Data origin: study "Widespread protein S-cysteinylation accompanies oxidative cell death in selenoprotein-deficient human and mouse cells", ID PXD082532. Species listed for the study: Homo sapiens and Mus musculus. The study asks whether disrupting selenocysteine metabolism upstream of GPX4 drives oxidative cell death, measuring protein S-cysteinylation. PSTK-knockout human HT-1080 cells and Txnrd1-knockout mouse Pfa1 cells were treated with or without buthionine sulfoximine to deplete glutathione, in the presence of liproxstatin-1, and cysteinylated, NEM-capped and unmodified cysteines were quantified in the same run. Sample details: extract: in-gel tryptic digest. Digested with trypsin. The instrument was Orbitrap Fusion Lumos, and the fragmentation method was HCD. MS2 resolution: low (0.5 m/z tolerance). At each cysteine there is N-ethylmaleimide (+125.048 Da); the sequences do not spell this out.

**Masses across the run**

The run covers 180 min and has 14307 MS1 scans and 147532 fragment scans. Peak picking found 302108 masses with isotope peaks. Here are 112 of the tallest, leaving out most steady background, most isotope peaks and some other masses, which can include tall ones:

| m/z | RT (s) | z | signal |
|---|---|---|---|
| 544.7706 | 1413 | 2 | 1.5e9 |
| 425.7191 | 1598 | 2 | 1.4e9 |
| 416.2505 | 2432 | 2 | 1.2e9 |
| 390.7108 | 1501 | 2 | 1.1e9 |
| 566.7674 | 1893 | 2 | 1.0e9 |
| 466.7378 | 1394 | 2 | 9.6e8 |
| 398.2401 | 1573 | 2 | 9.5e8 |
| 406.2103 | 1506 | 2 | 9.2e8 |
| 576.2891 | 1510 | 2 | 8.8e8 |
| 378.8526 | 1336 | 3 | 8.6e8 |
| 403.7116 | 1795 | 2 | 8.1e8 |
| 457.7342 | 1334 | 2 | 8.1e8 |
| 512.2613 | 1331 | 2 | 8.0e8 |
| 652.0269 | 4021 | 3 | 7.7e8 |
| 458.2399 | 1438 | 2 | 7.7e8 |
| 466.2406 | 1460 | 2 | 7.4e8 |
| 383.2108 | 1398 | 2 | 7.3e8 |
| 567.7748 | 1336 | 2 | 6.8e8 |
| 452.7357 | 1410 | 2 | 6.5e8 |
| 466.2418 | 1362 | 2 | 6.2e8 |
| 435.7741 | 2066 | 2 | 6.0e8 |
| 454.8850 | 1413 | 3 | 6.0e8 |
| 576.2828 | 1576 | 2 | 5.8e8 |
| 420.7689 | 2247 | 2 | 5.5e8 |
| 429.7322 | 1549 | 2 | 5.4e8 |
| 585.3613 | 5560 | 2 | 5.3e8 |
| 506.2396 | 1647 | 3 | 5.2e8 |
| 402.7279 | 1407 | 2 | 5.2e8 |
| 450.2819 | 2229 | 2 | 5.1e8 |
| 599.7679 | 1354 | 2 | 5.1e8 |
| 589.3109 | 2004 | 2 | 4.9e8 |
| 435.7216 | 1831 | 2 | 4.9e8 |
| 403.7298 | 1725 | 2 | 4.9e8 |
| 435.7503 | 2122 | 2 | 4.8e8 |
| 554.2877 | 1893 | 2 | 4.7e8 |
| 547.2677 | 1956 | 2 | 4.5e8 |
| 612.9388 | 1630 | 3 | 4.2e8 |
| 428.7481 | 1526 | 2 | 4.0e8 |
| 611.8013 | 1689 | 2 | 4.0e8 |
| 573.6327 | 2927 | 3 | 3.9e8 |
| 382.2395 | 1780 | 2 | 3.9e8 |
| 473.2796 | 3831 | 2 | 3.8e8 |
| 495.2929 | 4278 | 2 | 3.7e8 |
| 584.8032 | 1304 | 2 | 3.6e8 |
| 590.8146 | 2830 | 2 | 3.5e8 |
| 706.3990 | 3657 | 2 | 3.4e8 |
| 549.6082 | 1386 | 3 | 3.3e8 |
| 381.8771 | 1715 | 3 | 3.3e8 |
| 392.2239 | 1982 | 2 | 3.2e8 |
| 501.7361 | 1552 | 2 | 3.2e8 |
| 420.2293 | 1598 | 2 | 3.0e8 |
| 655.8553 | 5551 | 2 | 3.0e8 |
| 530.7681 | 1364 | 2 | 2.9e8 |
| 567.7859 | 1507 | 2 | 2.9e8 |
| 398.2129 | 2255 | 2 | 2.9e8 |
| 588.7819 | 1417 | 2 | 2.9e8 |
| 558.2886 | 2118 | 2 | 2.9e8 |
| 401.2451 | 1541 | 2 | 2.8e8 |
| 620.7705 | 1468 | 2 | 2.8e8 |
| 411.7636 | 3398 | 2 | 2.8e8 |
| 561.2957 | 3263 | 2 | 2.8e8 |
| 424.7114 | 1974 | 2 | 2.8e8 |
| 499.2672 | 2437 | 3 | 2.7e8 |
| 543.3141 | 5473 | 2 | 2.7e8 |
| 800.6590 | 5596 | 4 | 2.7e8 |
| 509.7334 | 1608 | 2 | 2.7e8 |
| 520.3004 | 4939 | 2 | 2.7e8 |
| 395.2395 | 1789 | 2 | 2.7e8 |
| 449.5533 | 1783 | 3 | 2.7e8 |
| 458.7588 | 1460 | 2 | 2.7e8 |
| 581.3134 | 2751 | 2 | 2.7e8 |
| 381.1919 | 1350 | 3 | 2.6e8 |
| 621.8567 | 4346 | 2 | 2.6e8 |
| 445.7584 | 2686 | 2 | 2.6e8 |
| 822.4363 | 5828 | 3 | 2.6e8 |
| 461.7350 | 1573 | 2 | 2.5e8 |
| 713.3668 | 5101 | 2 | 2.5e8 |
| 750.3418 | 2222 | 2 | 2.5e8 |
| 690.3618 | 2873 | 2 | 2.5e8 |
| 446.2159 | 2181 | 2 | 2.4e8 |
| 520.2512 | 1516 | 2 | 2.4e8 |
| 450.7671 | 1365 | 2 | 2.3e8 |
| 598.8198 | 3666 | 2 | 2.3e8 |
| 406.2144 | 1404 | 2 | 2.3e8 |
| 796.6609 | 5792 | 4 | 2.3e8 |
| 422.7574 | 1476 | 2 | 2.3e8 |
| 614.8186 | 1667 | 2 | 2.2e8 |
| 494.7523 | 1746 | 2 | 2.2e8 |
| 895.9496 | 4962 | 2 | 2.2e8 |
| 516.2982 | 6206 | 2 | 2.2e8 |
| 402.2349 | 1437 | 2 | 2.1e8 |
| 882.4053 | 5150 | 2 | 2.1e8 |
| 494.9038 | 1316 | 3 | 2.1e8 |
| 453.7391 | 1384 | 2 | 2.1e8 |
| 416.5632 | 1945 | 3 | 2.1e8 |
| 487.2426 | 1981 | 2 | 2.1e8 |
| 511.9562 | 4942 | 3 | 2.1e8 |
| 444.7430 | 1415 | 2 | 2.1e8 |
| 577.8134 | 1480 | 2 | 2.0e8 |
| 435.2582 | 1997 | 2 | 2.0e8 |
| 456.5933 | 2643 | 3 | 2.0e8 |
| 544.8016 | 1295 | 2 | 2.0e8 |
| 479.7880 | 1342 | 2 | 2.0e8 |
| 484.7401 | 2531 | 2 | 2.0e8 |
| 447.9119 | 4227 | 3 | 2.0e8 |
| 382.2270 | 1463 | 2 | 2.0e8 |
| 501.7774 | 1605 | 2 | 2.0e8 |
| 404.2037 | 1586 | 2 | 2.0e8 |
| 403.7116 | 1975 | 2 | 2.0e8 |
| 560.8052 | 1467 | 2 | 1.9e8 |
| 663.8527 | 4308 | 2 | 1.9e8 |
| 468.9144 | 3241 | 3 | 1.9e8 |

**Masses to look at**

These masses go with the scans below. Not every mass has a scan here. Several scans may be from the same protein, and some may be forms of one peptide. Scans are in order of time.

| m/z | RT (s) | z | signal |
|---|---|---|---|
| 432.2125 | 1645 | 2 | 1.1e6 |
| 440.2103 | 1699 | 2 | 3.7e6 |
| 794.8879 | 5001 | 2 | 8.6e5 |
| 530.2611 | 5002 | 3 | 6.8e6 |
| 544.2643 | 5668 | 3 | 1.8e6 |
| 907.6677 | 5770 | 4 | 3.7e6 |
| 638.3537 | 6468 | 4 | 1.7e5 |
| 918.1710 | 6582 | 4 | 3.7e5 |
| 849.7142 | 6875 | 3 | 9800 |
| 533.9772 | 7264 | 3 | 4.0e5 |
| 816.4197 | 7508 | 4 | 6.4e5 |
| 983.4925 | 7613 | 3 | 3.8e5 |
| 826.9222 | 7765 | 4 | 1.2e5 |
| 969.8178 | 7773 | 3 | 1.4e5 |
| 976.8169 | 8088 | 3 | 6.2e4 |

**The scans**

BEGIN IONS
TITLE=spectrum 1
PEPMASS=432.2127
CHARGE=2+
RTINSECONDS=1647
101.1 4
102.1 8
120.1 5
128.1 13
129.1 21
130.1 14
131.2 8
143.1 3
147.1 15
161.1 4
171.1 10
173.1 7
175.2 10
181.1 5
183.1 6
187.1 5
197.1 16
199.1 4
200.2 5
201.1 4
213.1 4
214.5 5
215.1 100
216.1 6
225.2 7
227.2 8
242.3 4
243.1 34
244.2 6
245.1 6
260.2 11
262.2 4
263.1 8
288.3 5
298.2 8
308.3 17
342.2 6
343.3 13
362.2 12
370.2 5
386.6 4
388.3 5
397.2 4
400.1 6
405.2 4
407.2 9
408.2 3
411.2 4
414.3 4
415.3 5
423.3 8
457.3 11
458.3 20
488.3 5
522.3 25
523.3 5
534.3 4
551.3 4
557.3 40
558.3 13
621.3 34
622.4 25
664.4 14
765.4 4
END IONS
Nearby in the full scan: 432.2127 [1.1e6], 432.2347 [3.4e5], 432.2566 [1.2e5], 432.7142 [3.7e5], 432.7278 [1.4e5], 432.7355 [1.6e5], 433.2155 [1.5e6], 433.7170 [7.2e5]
Proposed peptide: [+26.0157]-SEVDM[+15.9949]LK, probability 0.85
Peak annotations: 129.1 = y1-H2O, 147.1 = y1, 215.1 = a2, 225.2 = b2-H2O, 242.3 = y2-H2O, 243.1 = b2, 260.2 = y2, 342.2 = b3, 407.2 = y3, 408.2 = y3 13C, 423.3 = parent-H2O++, 457.3 = b4, 522.3 = y4, 523.3 = y4 13C, 621.3 = y5

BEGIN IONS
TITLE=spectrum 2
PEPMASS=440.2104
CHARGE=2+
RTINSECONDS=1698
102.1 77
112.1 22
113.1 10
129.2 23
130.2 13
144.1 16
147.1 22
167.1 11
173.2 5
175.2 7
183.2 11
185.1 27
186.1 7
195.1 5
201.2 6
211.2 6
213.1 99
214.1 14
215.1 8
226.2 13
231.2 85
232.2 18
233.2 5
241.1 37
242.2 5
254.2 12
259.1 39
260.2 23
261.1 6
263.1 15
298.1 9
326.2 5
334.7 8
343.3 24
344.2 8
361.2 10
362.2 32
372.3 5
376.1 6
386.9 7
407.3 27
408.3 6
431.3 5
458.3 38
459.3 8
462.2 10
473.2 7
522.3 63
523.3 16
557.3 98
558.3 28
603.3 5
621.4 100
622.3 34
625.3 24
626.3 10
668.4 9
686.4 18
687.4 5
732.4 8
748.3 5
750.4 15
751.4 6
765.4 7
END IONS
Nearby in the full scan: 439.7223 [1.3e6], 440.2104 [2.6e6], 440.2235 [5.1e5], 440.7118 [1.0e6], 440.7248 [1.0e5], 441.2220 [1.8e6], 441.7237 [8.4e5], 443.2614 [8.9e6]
Relative to scan 1, the neutral mass is about 16.00 Da heavier. The peaks in common include that scan's y1, y2, y3, y4 and y5. Shifted by that mass: that scan's b2 to 259.1, b4 to 473.2.
Proposed peptide: [+42.0106]-SEVDM[+15.9949]LK, probability 0.85
Peak annotations: 102.1 = a1, 129.2 = y1-H2O, 147.1 = y1, 231.2 = a2, 241.1 = b2-H2O, 259.1 = b2, 260.2 = y2, 407.3 = y3, 408.3 = y3 13C, 431.3 = parent-H2O++, 473.2 = b4, 522.3 = y4, 523.3 = y4 13C, 603.3 = y5-H2O, 621.4 = y5, 622.3 = y5 13C, 732.4 = y6-H2O, 750.4 = y6, 751.4 = y6 13C

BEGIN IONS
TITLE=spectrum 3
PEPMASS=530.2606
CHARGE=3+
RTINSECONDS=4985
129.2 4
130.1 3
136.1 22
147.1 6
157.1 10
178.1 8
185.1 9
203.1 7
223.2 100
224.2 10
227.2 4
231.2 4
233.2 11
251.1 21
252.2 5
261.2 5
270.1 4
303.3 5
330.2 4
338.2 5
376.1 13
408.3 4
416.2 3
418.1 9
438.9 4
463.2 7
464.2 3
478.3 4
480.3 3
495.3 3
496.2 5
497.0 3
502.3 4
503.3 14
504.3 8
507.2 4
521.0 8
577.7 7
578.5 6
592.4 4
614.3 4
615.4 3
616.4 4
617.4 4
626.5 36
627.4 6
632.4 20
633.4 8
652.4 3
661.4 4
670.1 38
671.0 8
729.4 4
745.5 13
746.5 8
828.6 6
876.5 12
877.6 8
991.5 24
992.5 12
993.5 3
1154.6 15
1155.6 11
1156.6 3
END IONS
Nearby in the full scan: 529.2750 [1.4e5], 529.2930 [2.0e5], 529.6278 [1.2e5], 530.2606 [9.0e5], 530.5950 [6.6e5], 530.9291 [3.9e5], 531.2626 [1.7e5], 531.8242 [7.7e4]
Proposed peptide: SYSPYDMLESIRK, probability 0.99
Peak annotations: 129.2 = y1-H2O, 136.1 = imm. Y, 147.1 = y1, 223.2 = a2, 233.2 = b2-H2O, 251.1 = b2, 303.3 = y2, 338.2 = b3, 418.1 = y10+++, 438.9 = y7++, 496.2 = y8++, 503.3 = y4, 614.3 = y5-H2O, 626.5 = y10++, 632.4 = y5, 633.4 = y5 13C, 670.1 = y11++, 745.5 = y6, 746.5 = y6 13C, 876.5 = y7, 877.6 = y7 13C, 991.5 = y8, 992.5 = y8 13C, 1154.6 = y9, 1155.6 = y9 13C

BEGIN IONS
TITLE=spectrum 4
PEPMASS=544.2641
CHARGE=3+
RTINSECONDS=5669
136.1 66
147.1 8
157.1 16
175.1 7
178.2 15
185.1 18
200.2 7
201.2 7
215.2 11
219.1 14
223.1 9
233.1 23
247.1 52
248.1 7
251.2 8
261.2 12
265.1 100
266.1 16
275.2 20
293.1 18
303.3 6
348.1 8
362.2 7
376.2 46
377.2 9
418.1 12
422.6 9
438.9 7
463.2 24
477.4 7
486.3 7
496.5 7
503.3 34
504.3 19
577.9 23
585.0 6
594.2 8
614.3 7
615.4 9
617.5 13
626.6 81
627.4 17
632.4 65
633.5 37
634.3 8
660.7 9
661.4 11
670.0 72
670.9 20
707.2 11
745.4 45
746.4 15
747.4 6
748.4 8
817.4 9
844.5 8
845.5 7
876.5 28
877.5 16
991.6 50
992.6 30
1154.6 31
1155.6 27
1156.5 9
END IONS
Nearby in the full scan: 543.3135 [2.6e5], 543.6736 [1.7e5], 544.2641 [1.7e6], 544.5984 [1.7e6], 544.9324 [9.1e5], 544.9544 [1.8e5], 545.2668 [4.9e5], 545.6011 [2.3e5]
Compared with scan 3, this peptide measures about 42.01 Da heavier. Shared peaks include that scan's y7, y7++, y8, y8++, y9, y10++, y10+++ and y11++. Shifted by that mass: that scan's b2 to 293.1.
Proposed peptide: [+42.0106]-SYSPYDMLESIRK, probability 0.80
Peak annotations: 136.1 = imm. Y, 147.1 = y1, 265.1 = a2, 275.2 = b2-H2O, 293.1 = b2, 303.3 = y2, 362.2 = b3-H2O, 418.1 = y10+++, 438.9 = y7++, 486.3 = y4-NH3, 496.5 = y8++, 503.3 = y4, 577.9 = y9++, 614.3 = y5-H2O, 615.4 = y5-NH3, 617.5 = y10-H2O++, 626.6 = y10++, 632.4 = y5, 670.0 = y11++, 745.4 = y6, 746.4 = y6 13C, 876.5 = y7, 877.5 = y7 13C, 991.6 = y8, 992.6 = y8 13C, 1154.6 = y9, 1155.6 = y9 13C

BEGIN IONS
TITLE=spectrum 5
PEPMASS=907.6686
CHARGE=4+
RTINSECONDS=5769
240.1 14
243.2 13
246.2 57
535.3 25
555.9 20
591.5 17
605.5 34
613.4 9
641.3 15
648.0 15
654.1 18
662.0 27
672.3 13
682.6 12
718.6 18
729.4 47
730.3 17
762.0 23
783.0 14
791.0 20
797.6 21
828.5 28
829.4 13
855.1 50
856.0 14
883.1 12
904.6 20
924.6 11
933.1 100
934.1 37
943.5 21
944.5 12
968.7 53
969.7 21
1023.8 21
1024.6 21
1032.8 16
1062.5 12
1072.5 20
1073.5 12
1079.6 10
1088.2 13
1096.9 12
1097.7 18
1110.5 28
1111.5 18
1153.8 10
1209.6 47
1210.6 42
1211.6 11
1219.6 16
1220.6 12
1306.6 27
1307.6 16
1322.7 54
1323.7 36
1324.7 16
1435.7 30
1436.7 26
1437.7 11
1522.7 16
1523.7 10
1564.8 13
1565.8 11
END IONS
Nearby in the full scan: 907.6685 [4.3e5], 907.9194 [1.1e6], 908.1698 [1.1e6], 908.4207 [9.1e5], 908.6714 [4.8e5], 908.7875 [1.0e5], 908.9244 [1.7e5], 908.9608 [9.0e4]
Proposed peptide: FLNEHPGGEEVLLEQAGVDASESFEDVGHSSDAR, probability 0.99
Peak annotations: 243.2 = b2-H2O, 246.2 = y2, 535.3 = y5, 555.9 = b10++, 605.5 = b11++, 613.4 = a5, 641.3 = b5, 654.1 = y12++, 662.0 = b12++, 672.3 = y6, 718.6 = b13++ or y13++, 729.4 = y7, 730.3 = y7 13C, 762.0 = y14++, 783.0 = b14++, 797.6 = y15++, 828.5 = y8, 829.4 = y8 13C, 855.1 = y16++, 904.6 = y17++, 933.1 = y18++, 943.5 = y9, 944.5 = y9 13C, 968.7 = y19++, 1032.8 = y20++, 1072.5 = y10, 1073.5 = y10 13C, 1088.2 = b21-H2O++ or y21-H2O++, 1096.9 = y21++ or b21++, 1110.5 = b10, 1111.5 = b10 13C, 1153.8 = y22++, 1209.6 = b11, 1210.6 = b11 13C, 1219.6 = y11, 1220.6 = y11 13C, 1306.6 = y12, 1307.6 = y12 13C, 1322.7 = b12, 1323.7 = b12 13C, 1435.7 = y13, 1436.7 = y13 13C, 1522.7 = y14, 1523.7 = y14 13C, 1564.8 = b14, 1565.8 = b14 13C

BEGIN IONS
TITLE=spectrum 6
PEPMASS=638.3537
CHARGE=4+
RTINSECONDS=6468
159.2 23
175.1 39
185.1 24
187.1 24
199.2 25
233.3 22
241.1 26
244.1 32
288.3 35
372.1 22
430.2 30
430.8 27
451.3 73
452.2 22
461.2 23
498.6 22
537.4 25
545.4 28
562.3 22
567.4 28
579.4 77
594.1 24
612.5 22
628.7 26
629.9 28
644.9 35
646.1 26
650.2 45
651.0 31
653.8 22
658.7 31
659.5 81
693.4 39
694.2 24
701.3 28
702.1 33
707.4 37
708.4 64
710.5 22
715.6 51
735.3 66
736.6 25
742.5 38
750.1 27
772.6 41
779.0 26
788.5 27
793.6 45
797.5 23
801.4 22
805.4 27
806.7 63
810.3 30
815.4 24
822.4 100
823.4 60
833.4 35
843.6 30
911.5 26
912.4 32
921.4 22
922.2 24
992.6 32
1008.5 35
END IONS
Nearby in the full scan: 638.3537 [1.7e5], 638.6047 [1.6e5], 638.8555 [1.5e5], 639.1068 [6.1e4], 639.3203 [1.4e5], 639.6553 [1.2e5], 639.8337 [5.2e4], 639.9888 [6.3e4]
Proposed peptide: [+42.0106]-IIHTDIKPENILLSVNEQYIR, probability 0.85
Peak annotations: 175.1 = y1, 241.1 = a2, 288.3 = y2, 451.3 = y3, 452.2 = y3 13C, 461.2 = y7++, 545.4 = b9++, 562.3 = y4-NH3, 579.4 = y4, 708.4 = y5, 715.6 = b12++, 735.3 = b6, 805.4 = y6-NH3, 806.7 = b14-H2O++, 815.4 = b14++, 822.4 = y6, 823.4 = y6 13C, 921.4 = y7, 922.2 = b16++, 1008.5 = y8

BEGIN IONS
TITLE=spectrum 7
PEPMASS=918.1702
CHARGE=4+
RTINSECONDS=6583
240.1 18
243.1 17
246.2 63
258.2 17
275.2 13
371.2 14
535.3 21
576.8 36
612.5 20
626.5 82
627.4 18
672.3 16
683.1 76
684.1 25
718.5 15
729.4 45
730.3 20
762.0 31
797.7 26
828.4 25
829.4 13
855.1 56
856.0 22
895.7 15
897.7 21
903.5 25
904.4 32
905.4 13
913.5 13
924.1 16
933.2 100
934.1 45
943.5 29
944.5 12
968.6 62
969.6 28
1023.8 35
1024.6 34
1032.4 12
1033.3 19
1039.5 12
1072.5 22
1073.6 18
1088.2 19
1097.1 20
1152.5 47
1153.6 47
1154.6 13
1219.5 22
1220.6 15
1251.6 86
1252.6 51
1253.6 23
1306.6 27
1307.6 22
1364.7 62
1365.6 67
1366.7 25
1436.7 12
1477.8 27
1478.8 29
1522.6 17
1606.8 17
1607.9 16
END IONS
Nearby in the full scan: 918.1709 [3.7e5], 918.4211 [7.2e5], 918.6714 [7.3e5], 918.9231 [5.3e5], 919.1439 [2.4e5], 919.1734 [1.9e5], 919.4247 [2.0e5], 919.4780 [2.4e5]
Proposed peptide: none found

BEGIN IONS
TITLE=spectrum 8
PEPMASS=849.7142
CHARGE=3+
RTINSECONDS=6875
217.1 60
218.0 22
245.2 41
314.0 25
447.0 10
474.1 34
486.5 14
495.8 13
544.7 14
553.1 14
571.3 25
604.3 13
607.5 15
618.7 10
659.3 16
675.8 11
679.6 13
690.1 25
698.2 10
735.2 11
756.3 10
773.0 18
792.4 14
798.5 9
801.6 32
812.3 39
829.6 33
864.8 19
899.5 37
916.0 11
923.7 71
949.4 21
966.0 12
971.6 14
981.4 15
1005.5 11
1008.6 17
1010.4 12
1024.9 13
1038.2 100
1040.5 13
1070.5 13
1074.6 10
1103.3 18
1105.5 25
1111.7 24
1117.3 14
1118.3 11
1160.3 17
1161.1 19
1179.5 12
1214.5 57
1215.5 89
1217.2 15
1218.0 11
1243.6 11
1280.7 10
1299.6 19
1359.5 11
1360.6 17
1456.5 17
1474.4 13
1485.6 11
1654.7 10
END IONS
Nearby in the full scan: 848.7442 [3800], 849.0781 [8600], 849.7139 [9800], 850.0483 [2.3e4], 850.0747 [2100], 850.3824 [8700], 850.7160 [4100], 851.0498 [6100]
Proposed peptide: IDPFGGDPFKGSDPFASDCFFR, probability 0.99
Peak annotations: 792.4 = y13-H2O++, 801.6 = y13++, 812.3 = y5, 899.5 = y6, 923.7 = y15++, 981.4 = y16++, 1038.2 = y18++, 1074.6 = b10, 1111.7 = y19++, 1117.3 = y8, 1118.3 = y8 13C, 1160.3 = y20++, 1214.5 = y9

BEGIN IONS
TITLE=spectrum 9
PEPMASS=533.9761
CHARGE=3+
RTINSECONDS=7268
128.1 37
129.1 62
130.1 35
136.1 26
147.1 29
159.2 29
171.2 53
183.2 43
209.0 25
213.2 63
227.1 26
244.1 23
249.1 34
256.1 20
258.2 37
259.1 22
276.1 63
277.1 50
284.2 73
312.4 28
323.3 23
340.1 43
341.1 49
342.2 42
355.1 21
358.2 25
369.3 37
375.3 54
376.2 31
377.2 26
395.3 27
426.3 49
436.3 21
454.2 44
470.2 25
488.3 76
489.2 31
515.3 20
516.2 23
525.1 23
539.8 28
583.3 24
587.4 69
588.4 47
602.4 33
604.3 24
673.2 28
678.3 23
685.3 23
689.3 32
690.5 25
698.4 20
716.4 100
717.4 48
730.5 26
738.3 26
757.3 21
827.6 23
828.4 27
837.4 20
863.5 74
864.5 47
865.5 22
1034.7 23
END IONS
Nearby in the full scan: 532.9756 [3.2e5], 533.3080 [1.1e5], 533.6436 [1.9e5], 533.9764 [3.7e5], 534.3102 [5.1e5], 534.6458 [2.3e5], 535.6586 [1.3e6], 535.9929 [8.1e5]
Proposed peptide: [+42.0106]-LKPWGLFEVLVEK, probability 0.65; alternatively LK[+42.0106]PWGLFEVLVEK, probability 0.15
Too few site-determining ions to place the modification firmly.
Peak annotations, assuming the first: 128.1 = a1, 129.1 = y1-H2O, 147.1 = y1, 159.2 = imm. W, 276.1 = y2, 284.2 = b2, 358.2 = y3-NH3, 369.3 = b6++, 375.3 = y3, 470.2 = y4-H2O, 488.3 = y4, 489.2 = y4 13C, 587.4 = y5, 698.4 = y6-H2O, 716.4 = y6, 717.4 = y6 13C, 863.5 = y7, 864.5 = y7 13C

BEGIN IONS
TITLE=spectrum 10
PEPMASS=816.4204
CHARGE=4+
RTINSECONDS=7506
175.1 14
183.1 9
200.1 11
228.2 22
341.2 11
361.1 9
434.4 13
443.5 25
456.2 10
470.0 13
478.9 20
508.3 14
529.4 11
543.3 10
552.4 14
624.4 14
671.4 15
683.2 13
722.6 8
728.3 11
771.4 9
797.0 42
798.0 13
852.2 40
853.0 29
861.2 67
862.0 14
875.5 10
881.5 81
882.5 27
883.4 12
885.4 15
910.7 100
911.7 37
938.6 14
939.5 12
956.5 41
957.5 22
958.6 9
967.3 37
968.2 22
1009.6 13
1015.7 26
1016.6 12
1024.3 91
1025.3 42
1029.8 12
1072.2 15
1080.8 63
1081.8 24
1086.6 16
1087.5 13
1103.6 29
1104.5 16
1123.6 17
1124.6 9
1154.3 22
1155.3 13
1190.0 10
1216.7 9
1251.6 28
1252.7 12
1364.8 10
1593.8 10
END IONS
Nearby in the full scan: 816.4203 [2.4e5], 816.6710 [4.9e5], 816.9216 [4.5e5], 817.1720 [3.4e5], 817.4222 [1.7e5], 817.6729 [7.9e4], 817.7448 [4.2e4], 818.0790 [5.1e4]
Proposed peptide: EVKGDLENAFLNLVQCIQNKPLYFADR, probability 0.99
Peak annotations: 175.1 = y1, 361.1 = y3, 443.5 = b8++, 478.9 = b9++, 508.3 = y4, 529.4 = b5, 552.4 = b10++, 624.4 = b6-H2O, 671.4 = y5, 683.2 = y16+++ or y11++, 722.6 = b13++, 771.4 = b7, 797.0 = y12++, 852.2 = y13-H2O++, 861.2 = y13++, 881.5 = y7, 882.5 = y7 13C, 885.4 = b8, 910.7 = y14++, 938.6 = b9-H2O, 956.5 = b9, 957.5 = b9 13C, 967.3 = y15++, 1009.6 = y8, 1024.3 = y16++, 1080.8 = y17++, 1086.6 = b10-NH3, 1087.5 = b10-NH3 13C, 1103.6 = b10, 1104.5 = b10 13C, 1123.6 = y9, 1124.6 = y9 13C, 1154.3 = y18++, 1190.0 = y19++, 1216.7 = b11, 1251.6 = y10, 1252.7 = y10 13C, 1364.8 = y11

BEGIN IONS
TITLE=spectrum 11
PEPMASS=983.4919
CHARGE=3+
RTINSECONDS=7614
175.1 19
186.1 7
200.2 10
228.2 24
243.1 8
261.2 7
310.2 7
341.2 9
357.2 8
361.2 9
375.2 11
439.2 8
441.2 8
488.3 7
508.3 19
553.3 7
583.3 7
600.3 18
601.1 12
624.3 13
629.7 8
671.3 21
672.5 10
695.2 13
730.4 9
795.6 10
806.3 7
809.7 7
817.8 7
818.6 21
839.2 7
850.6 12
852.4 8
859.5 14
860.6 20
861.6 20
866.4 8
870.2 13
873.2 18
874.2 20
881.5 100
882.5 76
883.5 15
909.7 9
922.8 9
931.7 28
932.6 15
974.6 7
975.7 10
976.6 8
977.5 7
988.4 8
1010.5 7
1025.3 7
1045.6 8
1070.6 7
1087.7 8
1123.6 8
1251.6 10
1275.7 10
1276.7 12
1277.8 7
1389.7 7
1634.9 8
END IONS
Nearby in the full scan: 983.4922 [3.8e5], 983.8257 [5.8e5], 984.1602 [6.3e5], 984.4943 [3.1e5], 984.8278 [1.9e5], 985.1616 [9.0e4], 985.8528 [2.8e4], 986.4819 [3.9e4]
Proposed peptide: not identified

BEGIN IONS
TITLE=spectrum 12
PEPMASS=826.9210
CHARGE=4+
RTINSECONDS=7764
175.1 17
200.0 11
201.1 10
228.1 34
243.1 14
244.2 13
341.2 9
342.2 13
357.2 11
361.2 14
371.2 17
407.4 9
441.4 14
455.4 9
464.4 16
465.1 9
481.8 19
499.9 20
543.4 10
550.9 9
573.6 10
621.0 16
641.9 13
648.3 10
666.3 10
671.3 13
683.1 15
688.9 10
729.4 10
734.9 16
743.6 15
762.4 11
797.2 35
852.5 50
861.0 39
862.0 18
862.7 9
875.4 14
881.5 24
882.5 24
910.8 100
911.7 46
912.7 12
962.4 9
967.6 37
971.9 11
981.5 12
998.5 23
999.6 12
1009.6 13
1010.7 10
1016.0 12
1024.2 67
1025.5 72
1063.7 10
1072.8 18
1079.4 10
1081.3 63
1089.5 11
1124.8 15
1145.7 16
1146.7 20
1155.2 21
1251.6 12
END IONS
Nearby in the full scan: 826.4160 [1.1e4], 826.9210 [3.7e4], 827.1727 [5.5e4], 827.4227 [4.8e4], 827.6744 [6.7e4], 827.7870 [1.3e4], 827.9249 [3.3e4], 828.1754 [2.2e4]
Compared with scan 10, the neutral mass is about 42.00 Da heavier. Shared peaks include that scan's y5, y7, y8, y10, y12++, y13++, y14++ and y16++. Moved by the same mass, divided by the ion's charge: scan 10's b8++ to 464.4, b9 to 998.5, b9++ to 499.9, b10 to 1145.7, b10++ to 573.6.
Proposed peptide: [+42.0106]-EVKGDLENAFLNLVQCIQNKPLYFADR, probability 0.70; alternatively EVK[+42.0106]GDLENAFLNLVQCIQNKPLYFADR, probability 0.10
Too few site-determining ions to place the modification firmly.
Peak annotations, assuming the first: 175.1 = y1, 243.1 = a2, 361.2 = y3, 371.2 = a3, 407.4 = b7++, 441.4 = y7++, 464.4 = b8++, 499.9 = b9++, 573.6 = b10++, 666.3 = b6-H2O, 671.3 = y5, 683.1 = y11++ or y16+++, 743.6 = b13++, 797.2 = y12++, 861.0 = y13++, 881.5 = y7, 910.8 = y14++, 981.5 = b9-NH3, 998.5 = b9, 999.6 = b9 13C, 1009.6 = y8, 1010.7 = y8 13C, 1024.2 = y16++, 1145.7 = b10, 1251.6 = y10

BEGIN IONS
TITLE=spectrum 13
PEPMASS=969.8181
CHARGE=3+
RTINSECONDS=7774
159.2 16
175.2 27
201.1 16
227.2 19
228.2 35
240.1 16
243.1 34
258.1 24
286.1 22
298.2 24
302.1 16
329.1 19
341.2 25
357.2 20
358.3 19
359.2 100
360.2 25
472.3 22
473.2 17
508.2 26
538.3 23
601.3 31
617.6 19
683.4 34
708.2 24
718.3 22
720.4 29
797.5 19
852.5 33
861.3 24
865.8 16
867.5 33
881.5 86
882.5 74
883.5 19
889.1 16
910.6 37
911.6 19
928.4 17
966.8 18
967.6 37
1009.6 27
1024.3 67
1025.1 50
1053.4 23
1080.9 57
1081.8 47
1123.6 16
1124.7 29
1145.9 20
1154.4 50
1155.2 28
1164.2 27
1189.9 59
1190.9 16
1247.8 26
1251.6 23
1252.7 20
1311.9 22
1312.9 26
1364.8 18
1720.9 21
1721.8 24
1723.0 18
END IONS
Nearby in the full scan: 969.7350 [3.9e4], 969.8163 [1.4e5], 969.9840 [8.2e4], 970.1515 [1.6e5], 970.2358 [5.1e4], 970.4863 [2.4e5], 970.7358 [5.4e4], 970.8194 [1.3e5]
Proposed peptide: GDLEN[+0.9840]AFLNLVQCIQNKPLYFADR, probability 0.30; alternatively GDLENAFLNLVQCIQN[+0.9840]KPLYFADR, probability 0.30; alternatively GDLENAFLN[+0.9840]LVQCIQNKPLYFADR, probability 0.20; alternatively GDLENAFLNLVQCIQ[+0.9840]NKPLYFADR, probability 0.05
Too few site-determining ions to place the modification firmly.
Peak annotations, assuming the first: 175.2 = y1, 258.1 = a3, 286.1 = b3, 508.2 = y4, 601.3 = b6, 720.4 = a7, 881.5 = y7, 910.6 = y14++, 966.8 = y15++, 1009.6 = y8, 1024.3 = y16++, 1080.9 = y17++, 1123.6 = y9, 1154.4 = y18++, 1189.9 = y19++, 1251.6 = y10, 1252.7 = y10 13C, 1311.9 = y21++, 1364.8 = y11, 1720.9 = y13, 1721.8 = y13 13C

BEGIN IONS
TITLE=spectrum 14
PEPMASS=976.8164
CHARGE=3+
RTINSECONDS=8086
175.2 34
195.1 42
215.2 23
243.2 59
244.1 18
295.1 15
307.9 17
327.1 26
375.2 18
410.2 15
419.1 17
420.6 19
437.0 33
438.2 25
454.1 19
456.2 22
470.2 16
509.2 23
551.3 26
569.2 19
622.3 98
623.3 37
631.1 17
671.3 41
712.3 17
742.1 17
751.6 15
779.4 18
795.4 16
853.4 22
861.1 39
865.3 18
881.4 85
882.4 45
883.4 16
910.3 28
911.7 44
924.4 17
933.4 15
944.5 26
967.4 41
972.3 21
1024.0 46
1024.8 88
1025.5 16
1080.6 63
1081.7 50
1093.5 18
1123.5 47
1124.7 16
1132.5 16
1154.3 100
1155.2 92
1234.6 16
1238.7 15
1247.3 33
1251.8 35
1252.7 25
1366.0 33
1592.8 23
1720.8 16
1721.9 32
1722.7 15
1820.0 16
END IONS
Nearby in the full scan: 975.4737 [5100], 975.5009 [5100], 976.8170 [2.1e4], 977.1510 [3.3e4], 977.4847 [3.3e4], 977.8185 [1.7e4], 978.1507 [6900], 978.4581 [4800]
Relative to scan 10, the neutral mass is about 334.23 Da lighter. Recurring here: scan 10's y9, y10, y13++, y14++, y15++, y16++, y17++ and y18++. Shifted by that mass: scan 10's b5 to 195.1 (b2 here), b7 to 437.0 (b4 here), b8 to 551.3 (b5 here), b9 to 622.3 (b6 here).
Proposed peptide: GDLENAFLNLVQCIQNKPLYFADR with a sodium ion in place of a proton (+21.982 Da) (unlocalised), probability 0.90
Peak annotations: 175.2 = y1, 195.1 = b2, 307.9 = b3, 419.1 = b4-H2O, 437.0 = b4, 551.3 = b5, 622.3 = b6, 623.3 = b6 13C, 671.3 = y5, 861.1 = y13++, 865.3 = b8-NH3, 881.4 = y7, 910.3 = y14++, 967.4 = y15++, 1024.0 = y16++, 1024.8 = b17++, 1080.6 = y17++, 1123.5 = y9, 1124.7 = y9 13C, 1154.3 = y18++, 1234.6 = y10-NH3, 1251.8 = y10, 1252.7 = y10 13C, 1592.8 = y12, 1720.8 = y13, 1820.0 = y14

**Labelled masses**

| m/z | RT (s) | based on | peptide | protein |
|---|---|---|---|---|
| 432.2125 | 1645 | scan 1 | [+26.0157]-SEVDM[+15.9949]LK | ANXA2 (or a close relative) |
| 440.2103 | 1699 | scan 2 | [+42.0106]-SEVDM[+15.9949]LK | ANXA2 (or a close relative) |
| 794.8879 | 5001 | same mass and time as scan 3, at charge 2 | SYSPYDMLESIRK | ANXA2 (or a close relative) |
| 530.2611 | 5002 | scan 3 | SYSPYDMLESIRK | ANXA2 (or a close relative) |
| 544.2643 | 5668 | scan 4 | [+42.0106]-SYSPYDMLESIRK (uncertain) | ANXA2 (or a close relative), if the peptide is right |
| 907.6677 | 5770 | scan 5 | FLNEHPGGEEVLLEQAGVDASESFEDVGHSSDAR | CYB5B |
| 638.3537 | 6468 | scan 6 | [+42.0106]-IIHTDIKPENILLSVNEQYIR | SRPK1 |
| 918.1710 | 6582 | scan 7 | unlabelled | - |
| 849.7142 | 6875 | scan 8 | IDPFGGDPFKGSDPFASDCFFR | EPS15 |
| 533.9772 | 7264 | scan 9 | [+42.0106]-LKPWGLFEVLVEK (site uncertain) | SRPK1 |
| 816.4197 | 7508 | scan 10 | EVKGDLENAFLNLVQCIQNKPLYFADR | ANXA2 |
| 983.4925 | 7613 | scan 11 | unlabelled | - |
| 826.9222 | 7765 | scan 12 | [+42.0106]-EVKGDLENAFLNLVQCIQNKPLYFADR (site uncertain) | ANXA2 |
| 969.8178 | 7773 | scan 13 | GDLEN[+0.9840]AFLNLVQCIQNKPLYFADR (site uncertain) | ANXA2 |
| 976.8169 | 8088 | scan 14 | GDLENAFLNLVQCIQNKPLYFADR with a sodium ion in place of a proton (+21.982 Da) (unlocalised) | ANXA2 |

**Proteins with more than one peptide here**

- Scans 1, 2, 3, 10, 12, 13 and 14: 4 peptides of Annexin A2 (ANXA2, P07355, Homo sapiens). These scans cover residues 234-273 and 296-302 of its 339 residues. 2 of the peptides could also come from a close relative. Scan 4 may belong here too.
- Scans 6 and 9: 2 peptides of SRSF protein kinase 1 (SRPK1, Q96SB4, Homo sapiens). These scans cover residues 209-229 and 603-615 of its 655 residues.